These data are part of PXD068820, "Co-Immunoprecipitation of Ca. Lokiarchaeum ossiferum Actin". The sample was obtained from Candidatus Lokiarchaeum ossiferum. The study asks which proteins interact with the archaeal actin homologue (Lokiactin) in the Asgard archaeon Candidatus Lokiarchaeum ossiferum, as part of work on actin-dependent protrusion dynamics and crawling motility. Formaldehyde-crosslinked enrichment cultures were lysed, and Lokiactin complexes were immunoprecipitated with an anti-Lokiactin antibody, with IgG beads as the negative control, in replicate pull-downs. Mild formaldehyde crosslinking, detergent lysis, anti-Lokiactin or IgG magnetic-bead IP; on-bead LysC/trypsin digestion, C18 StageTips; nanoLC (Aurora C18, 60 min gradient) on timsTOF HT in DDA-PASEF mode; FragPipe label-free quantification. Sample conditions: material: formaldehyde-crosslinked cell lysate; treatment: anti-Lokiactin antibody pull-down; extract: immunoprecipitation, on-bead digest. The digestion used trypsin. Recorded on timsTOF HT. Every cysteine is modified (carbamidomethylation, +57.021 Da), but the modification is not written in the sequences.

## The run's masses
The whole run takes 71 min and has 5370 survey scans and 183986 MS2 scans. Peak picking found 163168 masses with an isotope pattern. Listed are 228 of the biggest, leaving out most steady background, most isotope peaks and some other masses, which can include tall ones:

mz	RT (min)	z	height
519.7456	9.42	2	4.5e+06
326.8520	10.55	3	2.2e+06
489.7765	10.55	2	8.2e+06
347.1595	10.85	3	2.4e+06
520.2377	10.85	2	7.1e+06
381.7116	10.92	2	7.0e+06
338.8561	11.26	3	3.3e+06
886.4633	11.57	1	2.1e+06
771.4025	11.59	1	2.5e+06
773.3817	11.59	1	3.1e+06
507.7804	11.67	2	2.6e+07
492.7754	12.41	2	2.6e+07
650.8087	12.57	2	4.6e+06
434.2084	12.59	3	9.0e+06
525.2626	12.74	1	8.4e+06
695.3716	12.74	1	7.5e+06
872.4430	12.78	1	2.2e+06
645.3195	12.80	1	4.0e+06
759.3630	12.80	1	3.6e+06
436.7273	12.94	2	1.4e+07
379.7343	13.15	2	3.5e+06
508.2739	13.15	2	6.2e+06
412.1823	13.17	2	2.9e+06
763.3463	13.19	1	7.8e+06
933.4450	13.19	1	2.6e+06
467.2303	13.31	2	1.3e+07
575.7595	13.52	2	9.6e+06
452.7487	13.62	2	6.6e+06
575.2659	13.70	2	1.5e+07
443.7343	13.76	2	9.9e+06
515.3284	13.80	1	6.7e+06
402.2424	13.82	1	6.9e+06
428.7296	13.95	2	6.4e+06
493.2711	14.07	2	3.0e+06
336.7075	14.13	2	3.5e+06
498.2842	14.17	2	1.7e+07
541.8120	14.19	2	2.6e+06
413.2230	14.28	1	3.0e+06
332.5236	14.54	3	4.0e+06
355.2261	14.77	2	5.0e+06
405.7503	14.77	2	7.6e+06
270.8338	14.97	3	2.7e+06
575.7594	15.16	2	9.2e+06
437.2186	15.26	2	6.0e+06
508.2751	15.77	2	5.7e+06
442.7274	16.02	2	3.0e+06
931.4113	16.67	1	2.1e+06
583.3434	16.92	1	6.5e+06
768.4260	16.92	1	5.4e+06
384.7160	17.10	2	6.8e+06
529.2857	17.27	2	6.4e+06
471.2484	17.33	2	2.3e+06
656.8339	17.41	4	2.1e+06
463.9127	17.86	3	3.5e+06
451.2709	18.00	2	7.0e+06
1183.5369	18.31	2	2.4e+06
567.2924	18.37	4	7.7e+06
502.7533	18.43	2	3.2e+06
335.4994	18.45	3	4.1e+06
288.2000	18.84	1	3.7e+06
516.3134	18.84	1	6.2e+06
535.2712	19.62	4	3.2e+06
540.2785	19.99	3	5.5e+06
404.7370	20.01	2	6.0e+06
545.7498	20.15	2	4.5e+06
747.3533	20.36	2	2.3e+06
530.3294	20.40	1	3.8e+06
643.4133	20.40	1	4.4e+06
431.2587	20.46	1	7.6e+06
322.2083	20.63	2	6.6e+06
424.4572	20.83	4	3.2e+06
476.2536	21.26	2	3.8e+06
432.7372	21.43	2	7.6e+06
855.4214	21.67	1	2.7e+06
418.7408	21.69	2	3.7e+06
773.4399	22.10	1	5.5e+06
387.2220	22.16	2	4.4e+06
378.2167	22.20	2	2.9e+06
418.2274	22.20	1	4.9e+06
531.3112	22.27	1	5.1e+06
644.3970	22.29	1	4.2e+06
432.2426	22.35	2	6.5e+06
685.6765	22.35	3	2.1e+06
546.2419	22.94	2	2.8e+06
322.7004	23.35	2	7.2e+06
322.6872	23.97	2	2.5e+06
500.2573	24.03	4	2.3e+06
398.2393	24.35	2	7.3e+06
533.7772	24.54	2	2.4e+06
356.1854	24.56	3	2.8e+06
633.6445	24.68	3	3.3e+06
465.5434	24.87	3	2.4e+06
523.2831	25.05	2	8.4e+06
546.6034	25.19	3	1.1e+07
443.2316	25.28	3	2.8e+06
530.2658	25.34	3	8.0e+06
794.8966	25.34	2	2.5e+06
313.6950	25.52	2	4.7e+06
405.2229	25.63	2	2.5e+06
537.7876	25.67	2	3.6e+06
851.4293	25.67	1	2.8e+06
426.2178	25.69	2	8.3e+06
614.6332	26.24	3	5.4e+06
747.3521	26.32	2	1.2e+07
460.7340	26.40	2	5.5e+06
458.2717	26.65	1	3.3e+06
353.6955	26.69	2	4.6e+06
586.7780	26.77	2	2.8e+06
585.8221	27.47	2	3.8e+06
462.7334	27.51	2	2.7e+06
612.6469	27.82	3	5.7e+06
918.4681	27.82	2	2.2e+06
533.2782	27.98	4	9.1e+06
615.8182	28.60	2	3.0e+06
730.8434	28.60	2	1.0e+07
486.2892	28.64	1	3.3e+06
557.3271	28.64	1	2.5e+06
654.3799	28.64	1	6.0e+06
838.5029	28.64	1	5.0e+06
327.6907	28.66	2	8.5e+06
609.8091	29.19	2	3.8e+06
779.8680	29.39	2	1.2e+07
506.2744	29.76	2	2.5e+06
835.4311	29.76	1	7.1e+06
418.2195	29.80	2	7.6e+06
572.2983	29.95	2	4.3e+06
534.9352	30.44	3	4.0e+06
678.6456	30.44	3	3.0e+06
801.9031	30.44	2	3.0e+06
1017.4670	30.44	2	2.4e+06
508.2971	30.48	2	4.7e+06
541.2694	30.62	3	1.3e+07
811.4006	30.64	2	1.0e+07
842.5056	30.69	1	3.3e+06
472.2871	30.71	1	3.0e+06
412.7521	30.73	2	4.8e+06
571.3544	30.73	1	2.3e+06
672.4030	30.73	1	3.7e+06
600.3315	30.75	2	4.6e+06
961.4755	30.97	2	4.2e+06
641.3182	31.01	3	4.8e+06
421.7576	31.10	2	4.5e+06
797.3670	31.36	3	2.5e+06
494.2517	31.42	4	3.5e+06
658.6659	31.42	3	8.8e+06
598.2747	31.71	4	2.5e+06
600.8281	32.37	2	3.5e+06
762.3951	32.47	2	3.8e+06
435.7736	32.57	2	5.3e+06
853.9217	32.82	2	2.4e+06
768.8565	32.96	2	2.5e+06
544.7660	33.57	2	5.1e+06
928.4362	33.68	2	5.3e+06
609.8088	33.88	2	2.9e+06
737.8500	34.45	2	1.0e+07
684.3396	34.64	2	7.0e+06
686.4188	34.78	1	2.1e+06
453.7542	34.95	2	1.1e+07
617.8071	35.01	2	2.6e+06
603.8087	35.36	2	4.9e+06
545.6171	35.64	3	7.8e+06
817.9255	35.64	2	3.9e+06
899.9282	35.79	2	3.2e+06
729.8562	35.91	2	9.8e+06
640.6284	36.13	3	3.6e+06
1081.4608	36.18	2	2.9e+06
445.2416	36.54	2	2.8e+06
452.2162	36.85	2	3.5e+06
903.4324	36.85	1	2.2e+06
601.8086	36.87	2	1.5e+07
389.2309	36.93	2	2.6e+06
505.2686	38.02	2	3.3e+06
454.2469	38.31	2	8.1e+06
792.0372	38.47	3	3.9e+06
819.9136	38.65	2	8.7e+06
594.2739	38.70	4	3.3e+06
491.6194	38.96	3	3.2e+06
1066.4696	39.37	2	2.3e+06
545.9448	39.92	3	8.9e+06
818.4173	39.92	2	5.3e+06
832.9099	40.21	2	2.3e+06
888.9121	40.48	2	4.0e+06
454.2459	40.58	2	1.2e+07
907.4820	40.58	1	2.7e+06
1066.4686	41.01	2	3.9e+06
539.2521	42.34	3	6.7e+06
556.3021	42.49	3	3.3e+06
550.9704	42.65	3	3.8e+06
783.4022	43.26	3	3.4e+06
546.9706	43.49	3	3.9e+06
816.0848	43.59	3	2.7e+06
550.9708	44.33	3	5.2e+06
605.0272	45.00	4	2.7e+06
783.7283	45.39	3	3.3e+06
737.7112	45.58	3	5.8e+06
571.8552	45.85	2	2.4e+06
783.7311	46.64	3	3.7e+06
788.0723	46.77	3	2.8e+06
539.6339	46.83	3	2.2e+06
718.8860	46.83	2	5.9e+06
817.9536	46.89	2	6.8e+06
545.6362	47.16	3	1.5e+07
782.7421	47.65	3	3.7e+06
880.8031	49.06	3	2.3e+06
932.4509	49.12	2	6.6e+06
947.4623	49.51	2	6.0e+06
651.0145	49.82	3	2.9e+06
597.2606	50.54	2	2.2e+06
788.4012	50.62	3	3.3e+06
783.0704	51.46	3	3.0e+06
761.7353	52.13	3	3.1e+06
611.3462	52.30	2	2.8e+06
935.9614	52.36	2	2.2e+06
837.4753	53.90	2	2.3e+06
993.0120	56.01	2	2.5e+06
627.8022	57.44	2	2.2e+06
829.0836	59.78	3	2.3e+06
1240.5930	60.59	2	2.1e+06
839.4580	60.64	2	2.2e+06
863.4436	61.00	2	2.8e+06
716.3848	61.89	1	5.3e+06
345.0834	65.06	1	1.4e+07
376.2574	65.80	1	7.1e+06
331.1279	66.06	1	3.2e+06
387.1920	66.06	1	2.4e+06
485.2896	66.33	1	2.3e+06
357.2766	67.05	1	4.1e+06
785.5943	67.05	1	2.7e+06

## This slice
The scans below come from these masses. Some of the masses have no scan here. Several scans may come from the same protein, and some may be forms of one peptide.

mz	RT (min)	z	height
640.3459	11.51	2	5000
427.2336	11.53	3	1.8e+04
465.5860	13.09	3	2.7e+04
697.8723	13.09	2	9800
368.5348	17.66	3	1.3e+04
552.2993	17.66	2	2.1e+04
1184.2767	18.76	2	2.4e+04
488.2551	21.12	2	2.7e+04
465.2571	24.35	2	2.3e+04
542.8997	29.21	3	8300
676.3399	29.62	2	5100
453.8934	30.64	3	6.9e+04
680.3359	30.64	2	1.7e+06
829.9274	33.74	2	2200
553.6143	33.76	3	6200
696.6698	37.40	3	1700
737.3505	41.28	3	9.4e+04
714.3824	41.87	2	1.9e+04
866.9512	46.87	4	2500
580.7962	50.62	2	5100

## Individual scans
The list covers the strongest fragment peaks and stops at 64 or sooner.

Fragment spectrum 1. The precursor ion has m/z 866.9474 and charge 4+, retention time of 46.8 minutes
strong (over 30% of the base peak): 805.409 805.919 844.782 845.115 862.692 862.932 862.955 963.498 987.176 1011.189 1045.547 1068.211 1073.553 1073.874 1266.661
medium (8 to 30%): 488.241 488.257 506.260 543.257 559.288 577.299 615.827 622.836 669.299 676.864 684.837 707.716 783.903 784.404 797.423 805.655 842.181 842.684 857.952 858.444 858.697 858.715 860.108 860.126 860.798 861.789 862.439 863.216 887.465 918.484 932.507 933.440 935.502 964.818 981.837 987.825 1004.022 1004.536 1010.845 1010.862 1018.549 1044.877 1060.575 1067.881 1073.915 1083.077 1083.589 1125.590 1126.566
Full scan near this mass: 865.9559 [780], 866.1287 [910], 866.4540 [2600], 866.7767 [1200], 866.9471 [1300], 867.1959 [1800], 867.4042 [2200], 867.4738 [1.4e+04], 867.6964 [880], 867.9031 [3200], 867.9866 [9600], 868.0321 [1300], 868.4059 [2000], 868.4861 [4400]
Peak assignments: {"b5-H2O+": 488.257, "b5+": 506.260, "b6-H2O+": 559.288, "b6+": 577.299, "y30++++": 805.409, "y30++++ M+1": 805.655, "y31++++": 842.181, "y23+++": 844.782, "y23+++ M+1": 845.115, "precursor-H2O++++": 862.439, "precursor-NH3++++": 862.692, "y24+++": 887.465, "b9+": 933.440, "y17++": 935.502, "y26+++": 963.498, "y27+++": 987.176, "y18++": 1004.022, "y28+++": 1010.845, "y19++": 1060.575, "y30+++": 1073.553, "y23++": 1266.661}
Ranked matches:
- VFSTAANNQPSVEIHVLQGERPMAQDNITLGK (80%)

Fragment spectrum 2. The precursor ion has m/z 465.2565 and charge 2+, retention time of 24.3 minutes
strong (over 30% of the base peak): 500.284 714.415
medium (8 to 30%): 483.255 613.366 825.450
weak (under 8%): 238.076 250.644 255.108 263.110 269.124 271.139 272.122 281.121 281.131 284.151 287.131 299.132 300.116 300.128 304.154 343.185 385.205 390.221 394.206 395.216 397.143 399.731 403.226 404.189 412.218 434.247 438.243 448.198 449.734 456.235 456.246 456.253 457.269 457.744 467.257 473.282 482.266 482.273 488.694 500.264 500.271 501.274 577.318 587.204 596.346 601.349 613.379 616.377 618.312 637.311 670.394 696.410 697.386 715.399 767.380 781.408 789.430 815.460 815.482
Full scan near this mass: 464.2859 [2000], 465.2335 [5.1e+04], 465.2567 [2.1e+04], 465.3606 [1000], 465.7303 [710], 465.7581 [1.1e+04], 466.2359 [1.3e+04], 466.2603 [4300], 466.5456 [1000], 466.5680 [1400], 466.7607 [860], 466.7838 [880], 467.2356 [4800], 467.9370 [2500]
Peak assignments: {"y4++": 250.644, "y2-NH3+": 287.131, "b3-H2O+": 299.132, "b3-NH3+": 300.116, "y3+": 403.226, "b4-H2O+": 412.218, "precursor-H2O++": 456.253, "y4-H2O+": 482.273, "y4-NH3+": 483.255, "y4+": 500.284, "y5-NH3+": 596.346, "y5+": 613.366, "y6-H2O+": 696.410, "y6-NH3+": 697.386, "y6+": 714.415, "y7+": 815.460}
Ranked matches:
- NTTIPVER (99%)

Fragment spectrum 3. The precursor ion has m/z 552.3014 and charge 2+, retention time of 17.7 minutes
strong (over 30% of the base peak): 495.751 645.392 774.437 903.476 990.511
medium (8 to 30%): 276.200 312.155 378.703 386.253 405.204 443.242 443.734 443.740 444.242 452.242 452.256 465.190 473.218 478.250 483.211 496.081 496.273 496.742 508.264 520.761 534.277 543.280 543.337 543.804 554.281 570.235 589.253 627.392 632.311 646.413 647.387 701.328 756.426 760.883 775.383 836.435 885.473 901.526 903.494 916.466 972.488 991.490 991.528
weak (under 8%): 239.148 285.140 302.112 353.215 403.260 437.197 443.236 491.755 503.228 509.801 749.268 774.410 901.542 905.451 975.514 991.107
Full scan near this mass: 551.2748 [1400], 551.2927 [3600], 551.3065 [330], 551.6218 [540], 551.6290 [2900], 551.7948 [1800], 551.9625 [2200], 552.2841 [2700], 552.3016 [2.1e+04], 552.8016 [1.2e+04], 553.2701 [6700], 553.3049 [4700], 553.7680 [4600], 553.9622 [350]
Peak assignments: {"b3-H2O+": 312.155, "y3+": 403.260, "y7-H2O++": 443.236, "y7-NH3++": 443.734, "y7++": 452.242, "y8++": 495.751, "b5-H2O+": 570.235, "y5-H2O+": 627.392, "y5+": 645.392, "b6+": 701.328, "y6-H2O+": 756.426, "y6+": 774.437, "y7-H2O+": 885.473, "y7+": 903.476, "y8-H2O+": 972.488, "y8+": 990.511}
Ranked matches:
- LSEEEIQKK (99%)

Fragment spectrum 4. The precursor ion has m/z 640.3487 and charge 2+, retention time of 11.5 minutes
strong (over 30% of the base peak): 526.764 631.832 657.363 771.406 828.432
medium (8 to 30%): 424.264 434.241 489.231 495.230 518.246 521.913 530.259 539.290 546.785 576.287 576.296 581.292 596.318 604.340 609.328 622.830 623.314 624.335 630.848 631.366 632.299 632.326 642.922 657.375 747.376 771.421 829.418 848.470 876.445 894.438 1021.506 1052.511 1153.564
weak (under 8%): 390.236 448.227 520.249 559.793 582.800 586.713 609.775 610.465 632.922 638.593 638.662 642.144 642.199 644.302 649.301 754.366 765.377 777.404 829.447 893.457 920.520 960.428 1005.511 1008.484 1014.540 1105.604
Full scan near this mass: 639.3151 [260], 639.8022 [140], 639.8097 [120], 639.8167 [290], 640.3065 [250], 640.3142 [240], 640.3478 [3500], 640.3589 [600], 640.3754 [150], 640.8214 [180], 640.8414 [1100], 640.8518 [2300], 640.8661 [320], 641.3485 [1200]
Peak assignments: {"b4-H2O+": 434.241, "y11-NH3++": 518.246, "y11++": 526.764, "y12++": 576.296, "b6+": 623.314, "precursor-NH3++": 631.832, "y7+": 657.363, "y8-NH3+": 754.366, "y8+": 771.406, "b8+": 777.404, "y9+": 828.432, "y11+": 1052.511}
Ranked matches:
- KVSHGNPGVGATR (99%)

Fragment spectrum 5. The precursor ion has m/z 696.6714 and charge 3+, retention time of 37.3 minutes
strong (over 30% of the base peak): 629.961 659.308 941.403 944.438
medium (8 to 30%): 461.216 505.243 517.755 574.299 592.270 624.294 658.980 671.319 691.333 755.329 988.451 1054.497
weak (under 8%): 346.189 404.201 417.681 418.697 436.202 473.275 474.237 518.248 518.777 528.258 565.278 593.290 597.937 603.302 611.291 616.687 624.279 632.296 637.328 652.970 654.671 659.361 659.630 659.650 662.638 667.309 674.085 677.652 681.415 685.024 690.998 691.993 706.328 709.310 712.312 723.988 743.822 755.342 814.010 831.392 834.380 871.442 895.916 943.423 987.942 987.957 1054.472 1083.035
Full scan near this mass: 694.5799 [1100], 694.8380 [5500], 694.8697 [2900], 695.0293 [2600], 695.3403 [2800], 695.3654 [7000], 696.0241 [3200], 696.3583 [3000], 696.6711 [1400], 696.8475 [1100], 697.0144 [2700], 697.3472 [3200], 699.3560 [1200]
Peak assignments: {"y4+": 505.243, "b9++": 517.755, "b10++": 574.299, "y5+": 592.270, "y16+++": 629.961, "b6-H2O+": 659.361, "precursor-NH3+++": 690.998, "y12++": 706.328, "y6+": 755.342, "y14++": 831.392, "b8+": 871.442, "y15++": 895.916, "y8+": 941.403, "y16++": 944.438, "y17++": 987.957, "y9+": 1054.497}
Ranked matches:
- ISPEHIGHYLGEYSPTCK (99%)

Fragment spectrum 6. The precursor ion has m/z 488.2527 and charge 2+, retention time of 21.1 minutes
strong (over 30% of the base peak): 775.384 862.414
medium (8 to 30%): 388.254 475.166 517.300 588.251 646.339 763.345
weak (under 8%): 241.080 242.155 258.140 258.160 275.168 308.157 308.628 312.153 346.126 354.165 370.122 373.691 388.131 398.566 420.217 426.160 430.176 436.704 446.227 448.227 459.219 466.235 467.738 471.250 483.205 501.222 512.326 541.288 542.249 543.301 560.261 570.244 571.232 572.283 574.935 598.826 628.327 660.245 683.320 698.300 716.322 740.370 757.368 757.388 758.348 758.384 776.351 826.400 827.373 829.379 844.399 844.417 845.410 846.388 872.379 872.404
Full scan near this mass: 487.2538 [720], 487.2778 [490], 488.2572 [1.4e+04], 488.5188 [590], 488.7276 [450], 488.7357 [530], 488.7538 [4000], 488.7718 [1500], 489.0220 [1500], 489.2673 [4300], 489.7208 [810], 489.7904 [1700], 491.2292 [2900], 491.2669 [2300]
Against scan 3, this peptide measures about 128.10 Da lighter. Moved by the same mass: that scan's y3+ to 275.168 (y2+ here), y5+ to 517.300 (y4+ here), y6+ to 646.339 (y5+ here), y7+ to 775.384 (y6+ here), y8+ to 862.414 (y7+ here).
Peak assignments: {"y2-NH3+": 258.140, "y2+": 275.168, "b3-H2O+": 312.153, "internal SEE": 346.126, "y3+": 388.254, "internal SEEE": 475.166, "internal EEEI": 501.222, "y4+": 517.300, "b5-H2O+": 570.244, "b5+": 588.251, "y5-H2O+": 628.327, "y5+": 646.339, "b6-H2O+": 683.320, "y6-H2O+": 757.368, "y6-NH3+": 758.348, "y6+": 775.384, "b7+": 829.379, "y7-H2O+": 844.399, "y7+": 862.414}
Ranked matches:
- LSEEEIQK (99%)

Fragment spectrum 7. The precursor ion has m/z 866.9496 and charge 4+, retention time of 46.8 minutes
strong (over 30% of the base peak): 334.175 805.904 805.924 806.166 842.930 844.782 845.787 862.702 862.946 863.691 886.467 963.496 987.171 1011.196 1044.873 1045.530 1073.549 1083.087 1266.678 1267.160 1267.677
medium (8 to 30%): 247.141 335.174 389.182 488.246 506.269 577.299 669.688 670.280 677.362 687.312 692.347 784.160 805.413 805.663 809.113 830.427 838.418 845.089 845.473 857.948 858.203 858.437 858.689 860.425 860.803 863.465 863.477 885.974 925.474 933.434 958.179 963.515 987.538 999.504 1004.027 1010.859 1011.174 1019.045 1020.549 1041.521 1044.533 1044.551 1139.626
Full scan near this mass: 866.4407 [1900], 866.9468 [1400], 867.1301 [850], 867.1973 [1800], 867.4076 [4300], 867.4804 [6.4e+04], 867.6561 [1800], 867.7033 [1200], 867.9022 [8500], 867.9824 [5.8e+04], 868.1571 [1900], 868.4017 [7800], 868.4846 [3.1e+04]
Peak assignments: {"b2+": 247.141, "b3+": 334.175, "b5-H2O+": 488.246, "b5+": 506.269, "b6+": 577.299, "y18+++": 669.688, "y30++++": 805.413, "y30++++ M+1": 805.663, "y23+++": 844.782, "precursor-NH3++++": 862.702, "precursor-NH3++++ M+1": 862.946, "y16++": 885.974, "y25+++": 925.474, "b9+": 933.434, "y26+++": 963.496, "y27+++": 987.171, "y18++": 1004.027, "y28+++": 1010.859, "y28+++ M+1": 1011.196, "y29+++": 1044.533, "y29+++ M+1": 1044.873, "y30+++": 1073.549, "y23++": 1266.678}
Ranked matches:
- VFSTAANNQPSVEIHVLQGERPMAQDNITLGK (75%)

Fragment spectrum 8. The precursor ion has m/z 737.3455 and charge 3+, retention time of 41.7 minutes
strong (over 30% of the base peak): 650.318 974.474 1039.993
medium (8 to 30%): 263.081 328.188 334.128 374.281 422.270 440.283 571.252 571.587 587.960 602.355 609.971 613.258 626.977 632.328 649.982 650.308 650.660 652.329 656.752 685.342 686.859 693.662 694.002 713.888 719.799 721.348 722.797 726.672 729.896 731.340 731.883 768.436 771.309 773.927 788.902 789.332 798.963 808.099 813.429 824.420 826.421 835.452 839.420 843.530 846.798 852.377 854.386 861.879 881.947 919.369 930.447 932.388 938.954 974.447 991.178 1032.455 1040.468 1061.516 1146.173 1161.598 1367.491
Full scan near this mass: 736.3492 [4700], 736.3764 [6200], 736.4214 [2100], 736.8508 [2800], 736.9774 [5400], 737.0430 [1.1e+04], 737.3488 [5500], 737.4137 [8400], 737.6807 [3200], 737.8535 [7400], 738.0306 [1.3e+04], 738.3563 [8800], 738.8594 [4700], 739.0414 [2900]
Peak assignments: {"b3+": 334.128, "y7++": 422.270, "y5+": 602.355, "y17+++": 649.982, "y17+++ M+1": 650.318, "y18+++": 693.662, "y18+++ M+1": 694.002, "precursor-H2O+++": 731.340, "y13++": 788.902, "y14++": 824.420, "y7+": 843.530, "b16++": 919.369, "y16-NH3++": 930.447, "y16++": 938.954, "y17++": 974.474, "b18++": 1032.455, "y18++": 1039.993, "b12+": 1367.491}
Ranked matches:
- MMADNADKMDEDLKNDLIK (99%)

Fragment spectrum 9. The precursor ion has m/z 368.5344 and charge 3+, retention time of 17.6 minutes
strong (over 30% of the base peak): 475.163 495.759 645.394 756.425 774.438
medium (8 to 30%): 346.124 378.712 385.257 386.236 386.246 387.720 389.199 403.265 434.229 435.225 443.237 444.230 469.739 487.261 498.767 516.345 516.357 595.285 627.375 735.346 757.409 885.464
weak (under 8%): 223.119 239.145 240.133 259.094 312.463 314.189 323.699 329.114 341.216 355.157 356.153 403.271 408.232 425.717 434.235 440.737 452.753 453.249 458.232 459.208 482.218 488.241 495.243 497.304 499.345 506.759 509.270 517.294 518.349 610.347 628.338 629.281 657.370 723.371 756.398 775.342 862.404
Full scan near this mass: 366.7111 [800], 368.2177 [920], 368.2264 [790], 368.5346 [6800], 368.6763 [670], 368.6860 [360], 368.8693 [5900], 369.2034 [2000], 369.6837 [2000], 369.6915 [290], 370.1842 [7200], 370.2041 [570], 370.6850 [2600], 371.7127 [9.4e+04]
The same neutral mass as scan 3, at another charge and at about the same time. Shared peaks include that scan's y3+, y5+, y6+ and y8++.
Peak assignments: {"internal EE": 259.094, "internal SEE": 346.124, "y6-H2O++": 378.712, "y3-H2O+": 385.257, "y3-NH3+": 386.236, "y6++": 387.720, "y3+": 403.265, "y7-H2O++": 443.237, "b4+": 459.208, "y8++": 495.759, "y4+": 516.345, "y5-H2O+": 627.375, "y5+": 645.394, "y6-H2O+": 756.425, "y6-NH3+": 757.409, "y6+": 774.438, "y7-H2O+": 885.464}
Ranked matches:
- LSEEEIQKK (99%)

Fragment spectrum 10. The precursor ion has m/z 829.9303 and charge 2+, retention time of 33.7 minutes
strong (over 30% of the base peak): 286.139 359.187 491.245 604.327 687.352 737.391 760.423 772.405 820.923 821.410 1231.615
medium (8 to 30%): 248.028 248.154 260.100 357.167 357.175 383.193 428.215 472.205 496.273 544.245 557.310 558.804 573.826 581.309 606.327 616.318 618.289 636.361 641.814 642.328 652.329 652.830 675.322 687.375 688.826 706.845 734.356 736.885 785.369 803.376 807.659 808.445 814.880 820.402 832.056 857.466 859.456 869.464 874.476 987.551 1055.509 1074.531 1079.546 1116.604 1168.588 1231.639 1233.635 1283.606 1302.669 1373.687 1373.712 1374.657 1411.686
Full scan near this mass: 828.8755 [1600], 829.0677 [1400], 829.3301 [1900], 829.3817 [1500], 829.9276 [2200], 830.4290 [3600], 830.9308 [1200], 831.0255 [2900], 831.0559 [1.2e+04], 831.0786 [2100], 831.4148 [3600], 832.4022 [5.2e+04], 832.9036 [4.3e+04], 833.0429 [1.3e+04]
Peak assignments: {"b3+": 286.139, "b4+": 357.175, "y3-H2O+": 359.187, "b5+": 428.215, "internal DELN": 472.205, "y4+": 491.245, "y9++": 558.804, "y5+": 604.327, "y10++": 616.318, "b12++": 641.814, "y12++": 687.352, "y13++": 736.885, "y13++ M+1": 737.391, "y6+": 760.423, "y14++": 772.405, "b8+": 785.369, "precursor-H2O++": 820.923, "precursor-NH3++": 821.410, "y7+": 874.476, "y8+": 987.551, "b10+": 1055.509, "y9+": 1116.604, "b11+": 1168.588, "y10+": 1231.639, "y11+": 1302.669, "y12+": 1373.712, "b13+": 1411.686}
Ranked matches:
- DAVAADELNRINETK (90%)

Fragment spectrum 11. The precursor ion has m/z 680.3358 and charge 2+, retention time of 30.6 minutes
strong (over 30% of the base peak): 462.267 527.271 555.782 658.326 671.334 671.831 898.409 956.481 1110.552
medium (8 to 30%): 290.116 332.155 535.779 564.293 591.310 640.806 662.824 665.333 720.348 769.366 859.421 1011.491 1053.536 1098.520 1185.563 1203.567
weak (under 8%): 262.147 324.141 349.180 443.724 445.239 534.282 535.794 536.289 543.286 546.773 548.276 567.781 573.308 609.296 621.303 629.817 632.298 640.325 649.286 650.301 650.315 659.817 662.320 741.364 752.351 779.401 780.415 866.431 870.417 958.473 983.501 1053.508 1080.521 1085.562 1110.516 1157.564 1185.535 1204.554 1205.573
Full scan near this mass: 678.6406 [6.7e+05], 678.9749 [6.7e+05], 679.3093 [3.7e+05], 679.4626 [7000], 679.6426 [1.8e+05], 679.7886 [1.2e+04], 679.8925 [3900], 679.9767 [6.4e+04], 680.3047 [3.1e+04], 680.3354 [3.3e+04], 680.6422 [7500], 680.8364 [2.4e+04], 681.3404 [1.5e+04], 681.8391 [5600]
Peak assignments: {"y2+": 262.147, "b3+": 290.116, "y3-NH3+": 332.155, "y3+": 349.180, "y4-NH3+": 445.239, "y4+": 462.267, "y9-NH3++": 527.271, "y9++": 535.779, "y10-NH3++": 555.782, "y10++": 564.293, "y5-H2O+": 573.308, "y5+": 591.310, "internal PPREE": 609.296, "y11-NH3++": 621.303, "y11++": 629.817, "b6+": 640.325, "precursor-H2O++": 671.334, "precursor-NH3++": 671.831, "y6+": 720.348, "b7-NH3+": 752.351, "b7+": 769.366, "y7-NH3+": 859.421, "a8+": 870.417, "b8+": 898.409, "y8-NH3+": 956.481, "a9+": 983.501, "b9+": 1011.491, "y9-NH3+": 1053.536, "b10-H2O+": 1080.521, "b10+": 1098.520, "y10-NH3+": 1110.552, "a11+": 1157.564, "b11+": 1185.563}
Ranked matches:
- TMGPPREELSSR (99%)

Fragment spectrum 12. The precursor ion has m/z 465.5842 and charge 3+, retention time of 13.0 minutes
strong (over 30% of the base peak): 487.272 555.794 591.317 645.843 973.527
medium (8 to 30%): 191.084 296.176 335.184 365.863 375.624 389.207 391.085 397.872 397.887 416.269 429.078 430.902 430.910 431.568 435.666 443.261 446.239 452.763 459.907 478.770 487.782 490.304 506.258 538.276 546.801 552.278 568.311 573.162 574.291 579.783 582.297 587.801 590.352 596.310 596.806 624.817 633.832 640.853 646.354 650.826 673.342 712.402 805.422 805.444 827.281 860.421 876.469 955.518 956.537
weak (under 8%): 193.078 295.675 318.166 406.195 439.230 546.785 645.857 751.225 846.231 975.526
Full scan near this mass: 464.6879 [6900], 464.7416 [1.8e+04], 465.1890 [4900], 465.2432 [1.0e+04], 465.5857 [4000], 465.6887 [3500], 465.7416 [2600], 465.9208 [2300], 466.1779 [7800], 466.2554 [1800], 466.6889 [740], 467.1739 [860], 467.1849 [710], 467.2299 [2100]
Peak assignments: {"y5++": 295.675, "internal NTKV": 443.261, "precursor-NH3+++": 459.907, "y9++": 487.272, "y10-H2O++": 546.801, "y10++": 555.794, "y5+": 590.352, "y11++": 591.317, "b12++": 624.817, "y12++": 640.853, "b7-H2O+": 673.342, "y7+": 805.444, "y8+": 876.469, "y9-H2O+": 955.518, "y9+": 973.527}
Ranked matches:
- NVAHPATNTKVDK (99%)

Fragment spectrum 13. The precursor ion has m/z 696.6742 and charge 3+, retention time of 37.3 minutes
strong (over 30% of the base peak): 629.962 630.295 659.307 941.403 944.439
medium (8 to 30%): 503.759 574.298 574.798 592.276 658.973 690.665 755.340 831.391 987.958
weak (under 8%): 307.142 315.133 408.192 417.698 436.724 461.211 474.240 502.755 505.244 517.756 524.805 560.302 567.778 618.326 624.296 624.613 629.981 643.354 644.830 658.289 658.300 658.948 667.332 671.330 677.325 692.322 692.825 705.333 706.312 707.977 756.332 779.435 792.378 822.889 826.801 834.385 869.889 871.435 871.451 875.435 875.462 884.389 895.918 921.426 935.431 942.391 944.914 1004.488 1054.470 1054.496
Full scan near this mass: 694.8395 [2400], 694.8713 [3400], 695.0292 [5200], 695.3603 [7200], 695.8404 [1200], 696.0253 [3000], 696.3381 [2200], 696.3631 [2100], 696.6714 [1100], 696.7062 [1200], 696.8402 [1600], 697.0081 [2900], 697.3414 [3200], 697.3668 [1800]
The same precursor as scan 5 and at about the same time. The peaks in common include scan 5's y8+, y9+, y12++, y14++, y15++, y16++, y16+++ and y17++.
Peak assignments: {"y2+": 307.142, "y3+": 408.192, "y4+": 505.244, "b9++": 517.756, "b10++": 574.298, "b10++ M+1": 574.798, "y5+": 592.276, "y16+++": 629.962, "y16+++ M+1": 630.295, "y17+++": 658.973, "y17+++ M+1": 659.307, "b12++": 667.332, "internal PEHIGH": 671.330, "precursor-H2O+++": 690.665, "y12++": 706.312, "y6+": 755.340, "b14++": 792.378, "y14++": 831.391, "b8+": 871.435, "y7+": 884.389, "y15++": 895.918, "y16-H2O++": 935.431, "y8+": 941.403, "y16++": 944.439, "y17++": 987.958, "y9+": 1054.496}
Ranked matches:
- ISPEHIGHYLGEYSPTCK (99%)

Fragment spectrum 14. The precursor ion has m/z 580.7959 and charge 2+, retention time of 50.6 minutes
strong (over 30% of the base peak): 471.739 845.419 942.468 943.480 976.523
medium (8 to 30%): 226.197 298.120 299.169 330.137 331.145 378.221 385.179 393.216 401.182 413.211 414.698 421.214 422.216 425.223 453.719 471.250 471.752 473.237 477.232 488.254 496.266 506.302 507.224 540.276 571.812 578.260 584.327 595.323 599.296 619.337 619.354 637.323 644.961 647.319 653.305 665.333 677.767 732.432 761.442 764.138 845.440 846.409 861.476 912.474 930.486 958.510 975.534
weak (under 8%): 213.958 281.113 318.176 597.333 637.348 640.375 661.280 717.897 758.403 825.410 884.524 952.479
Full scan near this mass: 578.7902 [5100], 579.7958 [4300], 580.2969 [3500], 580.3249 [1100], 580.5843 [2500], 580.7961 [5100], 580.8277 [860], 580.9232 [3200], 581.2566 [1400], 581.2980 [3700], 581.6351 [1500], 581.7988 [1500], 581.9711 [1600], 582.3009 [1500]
Peak assignments: {"y7-NH3++": 414.698, "y3+": 425.223, "y8++": 471.739, "y4+": 496.266, "y5+": 595.323, "b6-H2O+": 647.319, "b6+": 665.333, "y6+": 758.403, "y7+": 845.419, "y8+": 942.468}
Ranked matches:
- AFPSYVAFMK (99%)

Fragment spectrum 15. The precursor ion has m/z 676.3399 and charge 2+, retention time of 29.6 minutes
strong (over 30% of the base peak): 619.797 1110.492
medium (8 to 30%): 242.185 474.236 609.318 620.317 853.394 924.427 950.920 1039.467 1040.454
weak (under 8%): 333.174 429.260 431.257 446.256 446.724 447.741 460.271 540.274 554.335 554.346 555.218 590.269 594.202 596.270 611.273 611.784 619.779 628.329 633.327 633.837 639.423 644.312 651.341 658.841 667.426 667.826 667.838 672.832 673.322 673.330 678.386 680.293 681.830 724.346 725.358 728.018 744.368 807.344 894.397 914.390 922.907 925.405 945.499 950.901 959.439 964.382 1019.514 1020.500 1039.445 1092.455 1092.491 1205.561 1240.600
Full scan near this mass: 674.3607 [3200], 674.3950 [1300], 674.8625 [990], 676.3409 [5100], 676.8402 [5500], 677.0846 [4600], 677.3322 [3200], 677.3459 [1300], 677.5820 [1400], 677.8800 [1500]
Peak assignments: {"b2+": 242.185, "y3+": 333.174, "y4+": 446.256, "y5+": 609.318, "y11++": 619.797, "b6+": 628.329, "precursor-NH3++": 667.826, "y6+": 724.346, "b7-H2O+": 725.358, "y7+": 853.394, "y8+": 924.427, "b9+": 1019.514, "y9+": 1039.467, "y10-H2O+": 1092.491, "y10+": 1110.492, "b11+": 1205.561}
Ranked matches:
- IKADAEDYLGEK (99%)

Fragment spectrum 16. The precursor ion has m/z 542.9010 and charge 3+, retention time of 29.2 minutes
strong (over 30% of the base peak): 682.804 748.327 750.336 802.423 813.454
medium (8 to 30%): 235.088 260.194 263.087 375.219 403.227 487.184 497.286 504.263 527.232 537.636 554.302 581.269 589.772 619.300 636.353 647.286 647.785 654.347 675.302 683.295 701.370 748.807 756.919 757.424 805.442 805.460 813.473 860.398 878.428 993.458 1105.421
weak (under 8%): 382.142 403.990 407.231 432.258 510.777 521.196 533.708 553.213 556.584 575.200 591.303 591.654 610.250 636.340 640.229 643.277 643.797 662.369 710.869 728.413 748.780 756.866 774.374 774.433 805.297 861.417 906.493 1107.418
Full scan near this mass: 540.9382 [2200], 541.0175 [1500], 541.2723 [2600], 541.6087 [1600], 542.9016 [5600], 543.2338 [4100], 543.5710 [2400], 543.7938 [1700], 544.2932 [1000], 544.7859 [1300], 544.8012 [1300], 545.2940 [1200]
Relative to scan 8, this peptide measures about 583.33 Da lighter. Shifted by that mass, divided by the ion's charge: that scan's y7+ to 260.194 (y2+ here), y16++ to 647.286 (y11++ here), y17++ to 682.804 (y12++ here), y18++ to 748.327 (y13++ here).
Peak assignments: {"y2+": 260.194, "b2+": 263.087, "y3+": 375.219, "y4+": 504.263, "b10-H2O++": 553.213, "y10-NH3++": 581.269, "y10++": 589.772, "y5+": 619.300, "y11++": 647.286, "y11++ M+1": 647.785, "y12++": 682.804, "y13++": 748.327, "y6+": 750.336, "y7-NH3+": 861.417, "y7+": 878.428, "y8+": 993.458, "b10-H2O+": 1105.421}
Ranked matches:
- MMADNADKMDEDLK (99%)

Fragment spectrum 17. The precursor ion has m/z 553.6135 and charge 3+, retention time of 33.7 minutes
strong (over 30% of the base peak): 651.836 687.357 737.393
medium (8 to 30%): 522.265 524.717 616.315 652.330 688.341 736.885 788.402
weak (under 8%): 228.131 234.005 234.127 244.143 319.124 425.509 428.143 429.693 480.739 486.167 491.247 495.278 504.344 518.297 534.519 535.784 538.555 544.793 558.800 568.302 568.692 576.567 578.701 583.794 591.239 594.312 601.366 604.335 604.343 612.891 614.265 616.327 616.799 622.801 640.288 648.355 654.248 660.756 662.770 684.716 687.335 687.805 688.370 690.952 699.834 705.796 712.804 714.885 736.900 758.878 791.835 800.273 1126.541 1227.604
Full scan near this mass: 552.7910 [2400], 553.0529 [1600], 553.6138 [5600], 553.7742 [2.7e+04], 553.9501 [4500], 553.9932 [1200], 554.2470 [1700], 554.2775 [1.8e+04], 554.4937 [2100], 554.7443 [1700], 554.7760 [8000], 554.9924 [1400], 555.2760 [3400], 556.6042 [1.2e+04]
Same neutral mass as scan 10, at another charge and at about the same time. The peaks in common include that scan's y4+, y5+, y9++, y10++, y12++ and y13++.
Peak assignments: {"y4+": 491.247, "y9++": 558.800, "y5+": 604.335, "y10++": 616.315, "y11++": 651.836, "y12++": 687.357, "y13++": 736.885, "y13++ M+1": 737.393}
Ranked matches:
- DAVAADELNRINETK (99%)

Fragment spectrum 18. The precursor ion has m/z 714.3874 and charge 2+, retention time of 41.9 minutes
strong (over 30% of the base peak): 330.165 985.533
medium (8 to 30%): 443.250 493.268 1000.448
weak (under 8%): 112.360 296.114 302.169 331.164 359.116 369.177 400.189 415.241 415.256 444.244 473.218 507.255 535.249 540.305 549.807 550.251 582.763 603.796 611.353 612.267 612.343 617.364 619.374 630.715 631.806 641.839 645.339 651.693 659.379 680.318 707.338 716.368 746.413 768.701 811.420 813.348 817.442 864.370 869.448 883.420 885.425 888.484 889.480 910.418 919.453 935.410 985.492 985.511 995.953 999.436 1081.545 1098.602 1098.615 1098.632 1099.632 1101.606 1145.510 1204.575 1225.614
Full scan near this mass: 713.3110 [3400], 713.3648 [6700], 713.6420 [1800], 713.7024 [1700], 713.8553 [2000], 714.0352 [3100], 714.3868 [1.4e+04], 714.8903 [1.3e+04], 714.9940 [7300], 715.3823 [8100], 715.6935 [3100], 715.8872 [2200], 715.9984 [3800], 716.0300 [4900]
Peak assignments: {"a3+": 302.169, "b3+": 330.165, "internal PAAE": 369.177, "a4+": 415.256, "b4+": 443.250, "y5-NH3+": 444.244, "y11++": 493.268, "b5+": 540.305, "y12++": 549.807, "y7+": 617.364, "y8+": 746.413, "b8+": 811.420, "y9+": 817.442, "y10+": 888.484, "y11+": 985.533, "y12+": 1098.615}
Ranked matches:
- SEIIPAAEGVSIGGK (90%)

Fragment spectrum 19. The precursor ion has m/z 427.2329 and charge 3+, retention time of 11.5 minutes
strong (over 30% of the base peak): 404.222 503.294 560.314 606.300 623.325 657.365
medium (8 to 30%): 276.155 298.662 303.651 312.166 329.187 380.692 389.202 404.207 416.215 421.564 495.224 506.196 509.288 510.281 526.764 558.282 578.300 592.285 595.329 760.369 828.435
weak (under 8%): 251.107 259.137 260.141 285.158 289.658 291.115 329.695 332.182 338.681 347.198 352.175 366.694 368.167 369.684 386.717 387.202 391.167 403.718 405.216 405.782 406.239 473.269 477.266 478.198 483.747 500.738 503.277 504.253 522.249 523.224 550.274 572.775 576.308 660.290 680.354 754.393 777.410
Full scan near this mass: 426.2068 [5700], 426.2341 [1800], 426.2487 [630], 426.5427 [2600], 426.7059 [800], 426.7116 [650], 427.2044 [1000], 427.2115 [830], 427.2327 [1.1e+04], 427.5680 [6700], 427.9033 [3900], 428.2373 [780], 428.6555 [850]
Same neutral mass as scan 4, in a different charge state and at about the same time. Recurring here: that scan's b6+, b8+, y7+, y9+, y11++ and y12++.
Peak assignments: {"y2-NH3+": 259.137, "internal GVGA": 285.158, "b6-NH3++": 303.651, "b6++": 312.166, "y7++": 329.187, "y3+": 347.198, "b7-NH3++": 352.175, "b8-NH3++": 380.692, "y4-NH3+": 387.202, "b8++": 389.202, "y4+": 404.222, "precursor-NH3+++": 421.564, "y5+": 503.294, "b5+": 509.288, "y11++": 526.764, "y6+": 560.314, "y12++": 576.308, "a6+": 595.329, "b6-NH3+": 606.300, "b6+": 623.325, "y7+": 657.365, "y8-NH3+": 754.393, "b8-NH3+": 760.369, "b8+": 777.410, "y9+": 828.435}
Ranked matches:
- KVSHGNPGVGATR (99%)

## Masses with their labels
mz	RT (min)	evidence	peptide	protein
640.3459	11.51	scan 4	KVSHGNPGVGATR	rps19p
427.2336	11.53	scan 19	KVSHGNPGVGATR	rps19p
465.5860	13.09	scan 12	NVAHPATNTKVDK	-
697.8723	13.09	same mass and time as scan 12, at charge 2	NVAHPATNTKVDK	-
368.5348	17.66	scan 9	LSEEEIQKK	dnaK
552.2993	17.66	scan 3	LSEEEIQKK	dnaK
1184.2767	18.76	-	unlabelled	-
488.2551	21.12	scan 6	LSEEEIQK	dnaK
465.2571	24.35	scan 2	NTTIPVER	dnaK
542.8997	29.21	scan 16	MMADNADKMDEDLK	dnaK
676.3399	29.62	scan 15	IKADAEDYLGEK	dnaK
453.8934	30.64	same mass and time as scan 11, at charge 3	TMGPPREELSSR	-
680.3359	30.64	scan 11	TMGPPREELSSR	-
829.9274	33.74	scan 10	DAVAADELNRINETK	dnaK
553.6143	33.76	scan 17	DAVAADELNRINETK	dnaK
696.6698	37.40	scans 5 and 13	ISPEHIGHYLGEYSPTCK	rps19p
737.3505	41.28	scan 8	MMADNADKMDEDLKNDLIK	dnaK
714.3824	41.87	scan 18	SEIIPAAEGVSIGGK	dnaK
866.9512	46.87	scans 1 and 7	VFSTAANNQPSVEIHVLQGERPMAQDNITLGK (uncertain)	dnaK, if the peptide is right
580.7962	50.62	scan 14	AFPSYVAFMK	dnaK

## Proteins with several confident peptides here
- Scans 2, 3, 6, 8, 9, 10, 14, 15, 16, 17 and 18: 9 peptides of Chaperone protein DnaK (dnaK, A0ABY6HR90). These scans cover residues 32-56, 111-122, 401-408, 493-501, 535-553 and 560-574 of its 658 residues. Scans 1 and 7 may belong here too.
- Scans 4, 5, 13 and 19: 2 peptides of Small ribosomal subunit protein uS19 (rps19p, A0ABY6HXI8). These scans cover residues 99-129 of its 137 residues.